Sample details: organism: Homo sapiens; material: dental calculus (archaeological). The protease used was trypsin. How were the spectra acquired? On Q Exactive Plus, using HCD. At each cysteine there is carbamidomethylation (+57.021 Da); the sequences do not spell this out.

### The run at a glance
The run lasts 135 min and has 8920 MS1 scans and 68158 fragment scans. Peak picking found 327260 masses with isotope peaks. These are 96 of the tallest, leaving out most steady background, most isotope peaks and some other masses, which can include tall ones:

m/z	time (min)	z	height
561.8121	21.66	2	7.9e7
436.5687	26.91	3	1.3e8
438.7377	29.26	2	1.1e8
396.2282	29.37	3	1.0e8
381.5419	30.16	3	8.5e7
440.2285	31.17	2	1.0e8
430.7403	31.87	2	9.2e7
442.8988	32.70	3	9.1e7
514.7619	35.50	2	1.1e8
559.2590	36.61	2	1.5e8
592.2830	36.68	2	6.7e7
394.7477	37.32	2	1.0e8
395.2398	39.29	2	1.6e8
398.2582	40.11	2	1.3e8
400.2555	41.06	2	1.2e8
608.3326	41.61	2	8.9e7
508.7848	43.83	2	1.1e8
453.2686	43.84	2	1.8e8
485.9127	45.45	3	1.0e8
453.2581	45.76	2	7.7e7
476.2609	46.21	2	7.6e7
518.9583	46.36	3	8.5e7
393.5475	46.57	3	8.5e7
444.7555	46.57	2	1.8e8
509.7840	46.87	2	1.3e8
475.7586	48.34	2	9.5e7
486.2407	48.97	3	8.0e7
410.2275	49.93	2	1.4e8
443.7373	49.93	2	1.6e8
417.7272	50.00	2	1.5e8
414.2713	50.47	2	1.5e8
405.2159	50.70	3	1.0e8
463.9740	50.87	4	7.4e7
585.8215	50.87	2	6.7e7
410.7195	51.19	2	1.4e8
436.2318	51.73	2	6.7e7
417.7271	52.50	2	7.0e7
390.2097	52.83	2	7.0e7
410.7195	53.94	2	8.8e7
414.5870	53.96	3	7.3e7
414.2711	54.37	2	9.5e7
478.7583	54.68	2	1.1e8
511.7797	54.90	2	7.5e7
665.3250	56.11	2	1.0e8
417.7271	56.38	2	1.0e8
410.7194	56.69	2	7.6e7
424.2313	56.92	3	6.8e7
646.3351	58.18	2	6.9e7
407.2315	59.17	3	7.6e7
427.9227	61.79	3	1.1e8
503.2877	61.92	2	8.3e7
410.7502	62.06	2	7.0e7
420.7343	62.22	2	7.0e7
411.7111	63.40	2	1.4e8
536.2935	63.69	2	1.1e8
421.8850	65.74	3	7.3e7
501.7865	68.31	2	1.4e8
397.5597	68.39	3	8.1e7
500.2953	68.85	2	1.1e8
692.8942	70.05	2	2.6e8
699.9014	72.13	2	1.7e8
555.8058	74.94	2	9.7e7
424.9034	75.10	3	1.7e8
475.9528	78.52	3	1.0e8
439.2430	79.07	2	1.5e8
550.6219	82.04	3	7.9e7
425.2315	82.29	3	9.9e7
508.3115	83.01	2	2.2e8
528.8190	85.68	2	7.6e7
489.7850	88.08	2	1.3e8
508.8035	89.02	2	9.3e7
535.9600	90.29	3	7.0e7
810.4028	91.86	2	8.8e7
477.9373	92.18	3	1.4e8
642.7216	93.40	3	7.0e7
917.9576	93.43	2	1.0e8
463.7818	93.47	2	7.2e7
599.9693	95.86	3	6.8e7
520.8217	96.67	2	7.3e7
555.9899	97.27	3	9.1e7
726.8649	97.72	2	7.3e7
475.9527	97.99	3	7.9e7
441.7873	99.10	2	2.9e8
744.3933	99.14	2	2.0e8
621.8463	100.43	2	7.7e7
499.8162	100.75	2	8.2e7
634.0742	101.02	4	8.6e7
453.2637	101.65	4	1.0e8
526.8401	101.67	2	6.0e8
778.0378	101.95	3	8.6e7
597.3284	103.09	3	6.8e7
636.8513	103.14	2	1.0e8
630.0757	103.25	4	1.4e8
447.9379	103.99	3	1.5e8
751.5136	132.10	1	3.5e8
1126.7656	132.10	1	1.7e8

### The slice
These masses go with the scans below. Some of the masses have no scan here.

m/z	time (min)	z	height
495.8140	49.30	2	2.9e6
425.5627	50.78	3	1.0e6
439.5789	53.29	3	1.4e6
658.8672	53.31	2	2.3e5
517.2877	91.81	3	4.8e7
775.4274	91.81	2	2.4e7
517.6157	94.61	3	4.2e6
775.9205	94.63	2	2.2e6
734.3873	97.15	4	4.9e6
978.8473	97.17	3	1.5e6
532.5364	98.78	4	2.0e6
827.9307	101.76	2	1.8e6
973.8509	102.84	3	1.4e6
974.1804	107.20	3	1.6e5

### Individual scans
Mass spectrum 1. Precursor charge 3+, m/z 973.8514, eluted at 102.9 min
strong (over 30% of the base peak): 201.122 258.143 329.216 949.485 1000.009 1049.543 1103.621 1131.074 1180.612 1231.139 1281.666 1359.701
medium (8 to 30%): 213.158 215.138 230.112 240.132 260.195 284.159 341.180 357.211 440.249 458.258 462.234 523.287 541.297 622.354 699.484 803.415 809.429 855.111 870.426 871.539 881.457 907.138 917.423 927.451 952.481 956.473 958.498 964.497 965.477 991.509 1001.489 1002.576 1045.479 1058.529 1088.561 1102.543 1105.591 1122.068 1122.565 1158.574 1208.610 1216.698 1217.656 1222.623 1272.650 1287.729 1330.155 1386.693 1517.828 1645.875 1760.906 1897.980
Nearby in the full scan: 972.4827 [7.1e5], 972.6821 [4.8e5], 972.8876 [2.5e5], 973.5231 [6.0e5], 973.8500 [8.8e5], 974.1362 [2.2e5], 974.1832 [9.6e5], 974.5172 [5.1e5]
Annotation:
260.195 → y2 +LK
699.484 → y6
871.539 → y8 +GD
1002.576 → y9 +M
1103.621 → y10 +T
1216.698 → y11 +L
1287.729 → y12 +A
1517.828 → y14 +TE
1645.875 → y15 +Q
1760.906 → y16 +D
1897.980 → y17 +H
949.485 → y17^2+
1000.009 → y18^2+ +T
1049.543 → y19^2+ +V
1131.074 → y20^2+ +Y
1180.612 → y21^2+ +V
1231.139 → y22^2+ +T
1281.666 → y23^2+ +T
1359.701 → y25^2+ +GV
201.122 → b2 +SL
258.143 → b3 +G
357.211 → b4 +V
458.258 → b5 +T
1330.155 → b25^2+
1386.693 → b26^2+ +L
991.509 → y18-17^2+
1122.068 → y20-18^2+
1122.565 → y20-17^2+
1222.623 → y22-17^2+
1272.650 → y23-18^2+
240.132 → b3-18
440.249 → b5-18
541.297 → b6-18
803.415 → b8-18
329.216 → a4
213.158 → internal-VL
215.138 → internal-LT
230.112 → internal-QT
Proposed sequence: SLGVTTVYVTHDQTEALTMGDRIAVLK with an M+1 precursor, probability 0.99

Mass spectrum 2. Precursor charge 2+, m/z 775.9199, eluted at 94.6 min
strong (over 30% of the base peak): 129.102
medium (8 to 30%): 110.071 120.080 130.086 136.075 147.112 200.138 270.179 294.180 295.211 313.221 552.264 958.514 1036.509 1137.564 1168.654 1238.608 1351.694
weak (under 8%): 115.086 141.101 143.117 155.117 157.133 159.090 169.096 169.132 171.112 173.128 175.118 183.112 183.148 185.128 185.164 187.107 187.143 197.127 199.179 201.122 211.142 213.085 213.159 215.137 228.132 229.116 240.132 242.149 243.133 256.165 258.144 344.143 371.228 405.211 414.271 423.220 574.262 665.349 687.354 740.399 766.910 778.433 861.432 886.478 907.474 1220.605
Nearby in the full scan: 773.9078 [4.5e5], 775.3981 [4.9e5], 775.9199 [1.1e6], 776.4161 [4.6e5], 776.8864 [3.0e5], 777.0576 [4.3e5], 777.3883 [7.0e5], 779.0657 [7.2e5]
Annotation:
147.112 → y1 +K
294.180 → y2 +F
423.220 → y3 +Q[Deamidated]
552.264 → y4 +E
665.349 → y5 +I
778.433 → y6 +L
907.474 → y7 +E
1036.509 → y8 +E
1137.564 → y9 +T
1238.608 → y10 +T
1351.694 → y11 +L
740.399 → y12^2+ +K
200.138 → b2 +AK
313.221 → b3 +L
414.271 → b4 +T
886.478 → b8
129.102 → y1-18
130.086 → y1-17
405.211 → y3-18
1220.605 → y10-18
183.112 → b2-17
295.211 → b3-18
766.910 → precursor-18^2+
187.143 → internal-LT-28
197.127 → internal-LT-18
215.137 → internal-LT
243.133 → internal-EL
120.080 → imm. F
Proposed sequence: AKLTTEELIEQ[Deamidated]FK, probability 0.99

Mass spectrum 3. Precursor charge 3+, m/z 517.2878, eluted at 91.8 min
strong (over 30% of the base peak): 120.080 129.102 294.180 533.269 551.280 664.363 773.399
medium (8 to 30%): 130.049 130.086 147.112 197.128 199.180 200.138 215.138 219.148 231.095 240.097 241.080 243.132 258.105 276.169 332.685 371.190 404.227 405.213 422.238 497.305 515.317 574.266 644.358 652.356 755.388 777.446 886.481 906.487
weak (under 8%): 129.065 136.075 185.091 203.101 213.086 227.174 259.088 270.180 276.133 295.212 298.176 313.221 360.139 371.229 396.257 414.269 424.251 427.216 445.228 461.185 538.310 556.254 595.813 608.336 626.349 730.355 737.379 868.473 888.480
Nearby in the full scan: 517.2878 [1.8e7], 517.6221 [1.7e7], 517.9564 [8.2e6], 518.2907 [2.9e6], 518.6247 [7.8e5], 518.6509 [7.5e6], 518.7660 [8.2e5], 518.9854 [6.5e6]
Against scan 2, this peptide measures about 0.98 Da lighter. The peaks in common include that scan's b2, b3, b4, b8, y1 and y2. Moved by the same mass: scan 2's y3 to 422.238, y4 to 551.280, y5 to 664.363, y6 to 777.446, y7 to 906.487.
Annotation:
147.112 → y1 +K
294.180 → y2 +F
422.238 → y3 +Q
551.280 → y4 +E
664.363 → y5 +I
332.685 → y5^2+
777.446 → y6 +L
906.487 → y7 +E
200.138 → b2 +AK
313.221 → b3 +L
414.269 → b4 +T
515.317 → b5 +T
644.358 → b6 +E
773.399 → b7 +E
886.481 → b8 +L
129.102 → y1-18
130.086 → y1-17
276.169 → y2-18
404.227 → y3-18
405.213 → y3-17
533.269 → y4-18
888.480 → y7-18
295.212 → b3-18
396.257 → b4-18
497.305 → b5-18
626.349 → b6-18
755.388 → b7-18
868.473 → b8-18
185.091 → internal-TT-18
197.128 → internal-LT-18
199.180 → internal-LI-28
203.101 → internal-TT
213.086 → internal-TE-18
215.138 → internal-LT
227.174 → internal-LI
231.095 → internal-TE
240.097 → internal-EQ-18
243.132 → internal-EL
258.105 → internal-EQ
276.133 → internal-QF
360.139 → internal-TEE
371.190 → internal-IEQ
445.228 → internal-LTTE
461.185 → internal-TTEE
120.080 → imm. F
Proposed sequence: AKLTTEELIEQFK, probability 0.99

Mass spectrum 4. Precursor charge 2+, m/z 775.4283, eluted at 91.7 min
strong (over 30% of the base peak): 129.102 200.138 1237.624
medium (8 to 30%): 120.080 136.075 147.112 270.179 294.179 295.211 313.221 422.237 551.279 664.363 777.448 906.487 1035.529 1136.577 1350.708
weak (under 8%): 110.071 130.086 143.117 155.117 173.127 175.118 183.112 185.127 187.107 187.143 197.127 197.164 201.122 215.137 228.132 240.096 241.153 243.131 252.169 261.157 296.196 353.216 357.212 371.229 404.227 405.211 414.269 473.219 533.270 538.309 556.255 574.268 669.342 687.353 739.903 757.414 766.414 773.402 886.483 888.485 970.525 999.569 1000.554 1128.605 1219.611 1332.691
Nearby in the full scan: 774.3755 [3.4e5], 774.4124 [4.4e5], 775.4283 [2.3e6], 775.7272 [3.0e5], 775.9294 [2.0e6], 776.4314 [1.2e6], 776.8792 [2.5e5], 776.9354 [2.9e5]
The same neutral mass as scan 3, at another charge and at about the same time. Recurring here: scan 3's b8, y1, y2, y3, y4, y5, y6 and y7.
Annotation:
147.112 → y1 +K
294.179 → y2 +F
422.237 → y3 +Q
551.279 → y4 +E
664.363 → y5 +I
777.448 → y6 +L
906.487 → y7 +E
1035.529 → y8 +E
1136.577 → y9 +T
1237.624 → y10 +T
1350.708 → y11 +L
739.903 → y12^2+ +K
200.138 → b2 +AK
313.221 → b3 +L
414.269 → b4 +T
773.402 → b7 +TEE
886.483 → b8 +L
999.569 → b9 +I
1128.605 → b10 +E
129.102 → y1-18
130.086 → y1-17
404.227 → y3-18
405.211 → y3-17
533.270 → y4-18
888.485 → y7-18
1219.611 → y10-18
1332.691 → y11-18
183.112 → b2-17
295.211 → b3-18
296.196 → b3-17
766.414 → precursor-18^2+
187.143 → internal-LT-28
197.127 → internal-LT-18
215.137 → internal-LT
243.131 → internal-EL
473.219 → internal-TEEL
120.080 → imm. F
Proposed sequence: AKLTTEELIEQFK, probability 0.99

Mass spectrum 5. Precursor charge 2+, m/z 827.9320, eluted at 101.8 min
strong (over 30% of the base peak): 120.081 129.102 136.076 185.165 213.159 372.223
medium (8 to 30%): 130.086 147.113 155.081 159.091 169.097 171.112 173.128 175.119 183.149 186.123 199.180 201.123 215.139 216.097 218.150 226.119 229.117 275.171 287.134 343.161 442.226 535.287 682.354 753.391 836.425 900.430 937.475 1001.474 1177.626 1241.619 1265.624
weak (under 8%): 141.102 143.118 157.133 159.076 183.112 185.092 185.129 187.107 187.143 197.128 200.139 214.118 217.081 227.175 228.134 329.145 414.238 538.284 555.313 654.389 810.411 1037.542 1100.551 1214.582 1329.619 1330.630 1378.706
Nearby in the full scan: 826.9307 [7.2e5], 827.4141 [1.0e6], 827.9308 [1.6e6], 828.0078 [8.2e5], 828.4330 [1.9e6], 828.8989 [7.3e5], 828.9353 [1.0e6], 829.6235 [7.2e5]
Annotation:
147.113 → y1 +K
218.150 → y2 +A
275.171 → y3 +G
372.223 → y4 +P
535.287 → y5 +Y
682.354 → y6 +F
753.391 → y7 +A
900.430 → y8 +M[Oxidation]
1001.474 → y9 +T
1100.551 → y10 +V
1214.582 → y11 +N
1329.619 → y12 +D
213.159 → b2 +VI
555.313 → b5 +LDN
129.102 → y1-18
130.086 → y1-17
200.139 → y2-18
201.123 → y2-17
836.425 → y8-64
937.475 → y9-64
1378.706 → y13-64
538.284 → b5-17
1265.624 → b11-18
185.165 → a2
155.081 → internal-PG
186.123 → internal-NV-28
199.180 → internal-IL-28
214.118 → internal-NV
226.119 → internal-PGA
227.175 → internal-IL
229.117 → internal-LD
329.145 → internal-DNV
343.161 → internal-LDN
442.226 → internal-LDNV
120.081 → imm. F
136.076 → imm. Y
1330.630 → y12 isotope
Proposed sequence: VILDNVTM[Oxidation]AFYPGAK, probability 0.99

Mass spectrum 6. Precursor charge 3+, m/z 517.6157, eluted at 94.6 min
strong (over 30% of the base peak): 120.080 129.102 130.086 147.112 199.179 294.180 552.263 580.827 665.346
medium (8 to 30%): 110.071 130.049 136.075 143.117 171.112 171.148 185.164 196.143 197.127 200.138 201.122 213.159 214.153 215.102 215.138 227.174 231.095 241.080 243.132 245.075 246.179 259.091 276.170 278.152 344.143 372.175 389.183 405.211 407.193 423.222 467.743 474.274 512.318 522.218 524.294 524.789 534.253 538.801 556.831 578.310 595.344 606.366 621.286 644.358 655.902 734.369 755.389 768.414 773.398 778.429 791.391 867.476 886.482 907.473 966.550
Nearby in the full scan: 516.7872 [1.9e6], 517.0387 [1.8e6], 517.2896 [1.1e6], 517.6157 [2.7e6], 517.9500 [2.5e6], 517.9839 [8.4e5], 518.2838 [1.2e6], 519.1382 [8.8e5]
Same neutral mass as scan 2, at another charge and at about the same time. Recurring here: that scan's b8, y1, y2, y3, y4, y5, y6 and y7.
Annotation:
147.112 → y1 +K
294.180 → y2 +F
423.222 → y3 +Q[Deamidated]
552.263 → y4 +E
665.346 → y5 +I
778.429 → y6 +L
907.473 → y7 +E
200.138 → b2 +AK
644.358 → b6
773.398 → b7 +E
886.482 → b8 +L
129.102 → y1-18
130.086 → y1-17
276.170 → y2-18
405.211 → y3-18
534.253 → y4-18
755.389 → b7-18
372.175 → internal-EEL
120.080 → imm. F
Proposed sequence: AKLTTEELIEQ[Deamidated]FK, probability 0.99

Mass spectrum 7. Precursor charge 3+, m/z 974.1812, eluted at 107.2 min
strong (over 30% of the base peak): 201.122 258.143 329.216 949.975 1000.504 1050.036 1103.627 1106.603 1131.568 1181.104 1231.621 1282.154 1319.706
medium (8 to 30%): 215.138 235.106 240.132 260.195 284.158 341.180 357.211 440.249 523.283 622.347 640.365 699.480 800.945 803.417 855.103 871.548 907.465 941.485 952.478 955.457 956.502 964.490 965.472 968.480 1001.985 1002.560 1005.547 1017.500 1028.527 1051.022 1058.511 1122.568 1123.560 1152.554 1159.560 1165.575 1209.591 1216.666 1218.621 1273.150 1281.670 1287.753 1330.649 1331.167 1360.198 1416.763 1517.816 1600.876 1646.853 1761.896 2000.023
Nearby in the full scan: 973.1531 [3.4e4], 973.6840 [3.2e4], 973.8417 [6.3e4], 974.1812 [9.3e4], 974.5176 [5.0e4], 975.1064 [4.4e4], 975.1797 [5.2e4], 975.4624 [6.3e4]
Annotation:
260.195 → y2 +LK
699.480 → y6
871.548 → y8 +GD
1002.560 → y9 +M
1103.627 → y10 +T
1287.753 → y12 +AL
1416.763 → y13 +E
1517.816 → y14 +T
1646.853 → y15 +Q[Deamidated]
1761.896 → y16 +D
949.975 → y17^2+ +H
2000.023 → y18 +T
1000.504 → y18^2+
1050.036 → y19^2+ +V
1131.568 → y20^2+ +Y
1181.104 → y21^2+ +V
1231.621 → y22^2+ +T
1282.154 → y23^2+ +T
1360.198 → y25^2+ +GV
201.122 → b2 +SL
258.143 → b3 +G
357.211 → b4 +V
1330.649 → b25^2+
941.485 → y17-17^2+
1122.568 → y20-18^2+
1273.150 → y23-18^2+
240.132 → b3-18
440.249 → b5-18
640.365 → b7-18
803.417 → b8-18
329.216 → a4
215.138 → internal-LT
Proposed sequence: SLGVTTVYVTHDQ[Deamidated]TEALTMGDRIAVLK with an M+1 precursor, probability 0.90

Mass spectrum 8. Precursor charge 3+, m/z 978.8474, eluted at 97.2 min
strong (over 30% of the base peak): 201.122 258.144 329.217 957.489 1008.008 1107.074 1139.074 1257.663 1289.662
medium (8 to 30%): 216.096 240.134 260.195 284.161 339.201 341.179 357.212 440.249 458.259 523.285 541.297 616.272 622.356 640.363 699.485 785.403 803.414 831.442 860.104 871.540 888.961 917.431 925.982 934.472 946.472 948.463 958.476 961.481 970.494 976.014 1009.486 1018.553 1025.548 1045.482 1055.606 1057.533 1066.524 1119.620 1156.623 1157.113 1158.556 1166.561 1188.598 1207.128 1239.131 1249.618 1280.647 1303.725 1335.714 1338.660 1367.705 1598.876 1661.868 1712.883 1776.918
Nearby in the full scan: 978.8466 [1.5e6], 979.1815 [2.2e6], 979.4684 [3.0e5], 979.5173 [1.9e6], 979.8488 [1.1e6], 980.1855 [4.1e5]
Annotation:
260.195 → y2 +LK
699.485 → y6
871.540 → y8 +GD
1018.553 → y9 +M[Oxidation]
1119.620 → y10 +T
1303.725 → y12 +AL
1661.868 → y15 +QTE
831.442 → y15^2+
1776.918 → y16 +D
888.961 → y16^2+
957.489 → y17^2+ +H
1008.008 → y18^2+ +T
1057.533 → y19^2+ +V
1139.074 → y20^2+ +Y
1188.598 → y21^2+ +V
1239.131 → y22^2+ +T
1289.662 → y23^2+ +T
1367.705 → y25^2+ +GV
201.122 → b2 +SL
258.144 → b3 +G
357.212 → b4 +V
458.259 → b5 +T
976.014 → y18-64^2+
1025.548 → y19-64^2+
1107.074 → y20-64^2+
1207.128 → y22-64^2+
1257.663 → y23-64^2+
1280.647 → y23-18^2+
240.134 → b3-18
339.201 → b4-18
440.249 → b5-18
541.297 → b6-18
640.363 → b7-18
803.414 → b8-18
329.217 → a4
Proposed sequence: SLGVTTVYVTHDQTEALTM[Oxidation]GDRIAVLK, probability 0.99

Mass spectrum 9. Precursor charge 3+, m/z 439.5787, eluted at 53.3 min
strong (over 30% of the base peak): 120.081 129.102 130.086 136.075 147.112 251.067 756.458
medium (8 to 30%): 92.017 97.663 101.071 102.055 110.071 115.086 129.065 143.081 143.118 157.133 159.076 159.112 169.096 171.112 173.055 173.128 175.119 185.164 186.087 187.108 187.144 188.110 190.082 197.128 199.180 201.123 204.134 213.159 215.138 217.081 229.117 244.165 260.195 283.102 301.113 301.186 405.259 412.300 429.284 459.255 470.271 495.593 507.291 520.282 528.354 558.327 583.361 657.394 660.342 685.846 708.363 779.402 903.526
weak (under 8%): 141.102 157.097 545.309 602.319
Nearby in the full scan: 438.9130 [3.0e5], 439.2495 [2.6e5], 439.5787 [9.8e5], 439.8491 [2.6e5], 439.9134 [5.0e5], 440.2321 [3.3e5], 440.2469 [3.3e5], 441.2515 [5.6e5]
Annotation:
147.112 → y1 +K
244.165 → y2 +P
301.186 → y3 +G
429.284 → y4 +K
657.394 → y6 +EV
756.458 → y7 +V
903.526 → y8 +F
602.319 → y11^2+ +DGQ
229.117 → b2 +ID
129.102 → y1-18
130.086 → y1-17
507.291 → y9-18^2+
201.123 → a2
301.113 → internal-DGQ
101.071 → imm. Q
102.055 → imm. E
120.081 → imm. F
Proposed sequence: IDGQFVEVKGPK, probability 0.99

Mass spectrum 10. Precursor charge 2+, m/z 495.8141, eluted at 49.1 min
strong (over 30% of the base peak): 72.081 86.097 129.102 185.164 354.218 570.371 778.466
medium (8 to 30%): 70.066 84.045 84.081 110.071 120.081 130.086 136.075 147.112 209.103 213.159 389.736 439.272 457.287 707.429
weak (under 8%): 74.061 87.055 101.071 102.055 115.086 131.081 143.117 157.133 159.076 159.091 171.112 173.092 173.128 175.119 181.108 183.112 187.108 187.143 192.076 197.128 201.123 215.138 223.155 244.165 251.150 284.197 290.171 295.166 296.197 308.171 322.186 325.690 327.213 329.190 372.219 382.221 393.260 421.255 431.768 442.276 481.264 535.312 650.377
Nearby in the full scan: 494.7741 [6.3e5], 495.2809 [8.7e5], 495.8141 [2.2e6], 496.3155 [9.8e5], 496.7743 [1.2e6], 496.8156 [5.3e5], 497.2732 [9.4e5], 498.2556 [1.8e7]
Annotation:
147.112 → y1 +K
244.165 → y2 +P
457.287 → y4 +GR
570.371 → y5 +L
707.429 → y6 +H
354.218 → y6^2+
778.466 → y7 +A
389.736 → y7^2+
439.272 → y8^2+ +V
213.159 → b2 +IV
284.197 → b3 +A
421.255 → b4 +H
129.102 → y1-18
130.086 → y1-17
185.164 → a2
393.260 → a4
143.117 → internal-VA-28
171.112 → internal-VA
181.108 → internal-AH-28
209.103 → internal-AH
223.155 → internal-HL-28
251.150 → internal-HL
308.171 → internal-VAH
322.186 → internal-AHL
327.213 → internal-LGR
70.066 → imm. P
72.081 → imm. V
84.081 → imm. K-17
86.097 → imm. L/I
110.071 → imm. H
Proposed sequence: IVAHLGRPK, probability 0.99

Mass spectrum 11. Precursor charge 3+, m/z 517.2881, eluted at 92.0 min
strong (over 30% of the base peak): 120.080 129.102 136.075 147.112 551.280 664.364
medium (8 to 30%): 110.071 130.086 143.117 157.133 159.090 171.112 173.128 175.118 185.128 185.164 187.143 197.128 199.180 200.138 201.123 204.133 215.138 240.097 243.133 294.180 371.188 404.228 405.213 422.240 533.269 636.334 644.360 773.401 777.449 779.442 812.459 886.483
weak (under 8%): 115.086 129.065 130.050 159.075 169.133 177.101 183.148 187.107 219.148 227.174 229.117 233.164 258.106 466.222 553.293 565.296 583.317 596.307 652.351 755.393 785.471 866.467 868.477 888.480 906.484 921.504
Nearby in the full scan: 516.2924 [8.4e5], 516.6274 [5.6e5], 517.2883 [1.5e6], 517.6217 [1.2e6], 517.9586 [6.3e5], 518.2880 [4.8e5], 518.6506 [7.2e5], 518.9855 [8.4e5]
The same neutral mass as scan 4, at another charge and at about the same time. The peaks in common include scan 4's b8, y1, y2, y3, y4, y5, y6 and y7.
Annotation:
147.112 → y1 +K
294.180 → y2 +F
422.240 → y3 +Q
551.280 → y4 +E
664.364 → y5 +I
777.449 → y6 +L
906.484 → y7 +E
200.138 → b2 +AK
644.360 → b6
773.401 → b7 +E
886.483 → b8 +L
129.102 → y1-18
130.086 → y1-17
404.228 → y3-18
405.213 → y3-17
533.269 → y4-18
888.480 → y7-18
755.393 → b7-18
868.477 → b8-18
187.143 → internal-LT-28
197.128 → internal-LT-18
199.180 → internal-LI-28
215.138 → internal-LT
227.174 → internal-LI
240.097 → internal-EQ-18
243.133 → internal-EL
258.106 → internal-EQ
371.188 → internal-IEQ
120.080 → imm. F
Proposed sequence: AKLTTEELIEQFK, probability 0.99

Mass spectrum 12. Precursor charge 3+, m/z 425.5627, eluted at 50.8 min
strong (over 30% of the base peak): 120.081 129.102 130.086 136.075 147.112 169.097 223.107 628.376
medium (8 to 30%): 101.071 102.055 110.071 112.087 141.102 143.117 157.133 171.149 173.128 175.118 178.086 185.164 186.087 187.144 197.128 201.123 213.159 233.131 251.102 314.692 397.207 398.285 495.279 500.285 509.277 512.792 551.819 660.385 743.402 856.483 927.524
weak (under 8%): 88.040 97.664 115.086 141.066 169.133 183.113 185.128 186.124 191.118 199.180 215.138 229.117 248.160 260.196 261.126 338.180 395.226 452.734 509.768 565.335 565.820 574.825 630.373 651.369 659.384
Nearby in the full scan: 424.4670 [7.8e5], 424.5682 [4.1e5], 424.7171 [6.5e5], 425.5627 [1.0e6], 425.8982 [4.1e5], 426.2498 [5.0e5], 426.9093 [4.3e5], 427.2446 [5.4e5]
Annotation:
147.112 → y1 +K
628.376 → y5
314.692 → y5^2+
856.483 → y7 +VE
927.524 → y8 +A
512.792 → y9^2+ +P
251.102 → b2 +SY
129.102 → y1-18
130.086 → y1-17
223.107 → a2
397.207 → internal-PAVE
102.055 → imm. E
112.087 → imm. R-17
136.075 → imm. Y
Proposed sequence: SYPAVEPERVK, probability 0.45; alternatively SYPAIN[Deamidated]PERVK, probability 0.40
Another sequence also explains some of the peaks.

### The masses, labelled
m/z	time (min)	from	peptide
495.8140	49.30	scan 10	IVAHLGRPK
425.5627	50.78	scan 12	SYPAVEPERVK (only a guess)
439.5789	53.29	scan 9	IDGQFVEVKGPK
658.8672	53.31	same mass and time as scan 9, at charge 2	IDGQFVEVKGPK
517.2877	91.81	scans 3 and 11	AKLTTEELIEQFK
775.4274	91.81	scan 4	AKLTTEELIEQFK
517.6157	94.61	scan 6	AKLTTEELIEQ[Deamidated]FK
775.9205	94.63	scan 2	AKLTTEELIEQ[Deamidated]FK
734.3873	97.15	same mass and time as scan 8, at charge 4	SLGVTTVYVTHDQTEALTM[Oxidation]GDRIAVLK
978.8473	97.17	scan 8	SLGVTTVYVTHDQTEALTM[Oxidation]GDRIAVLK
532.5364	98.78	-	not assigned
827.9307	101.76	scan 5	VILDNVTM[Oxidation]AFYPGAK
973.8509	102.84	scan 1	SLGVTTVYVTHDQTEALTMGDRIAVLK with an M+1 precursor
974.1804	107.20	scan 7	SLGVTTVYVTHDQ[Deamidated]TEALTMGDRIAVLK with an M+1 precursor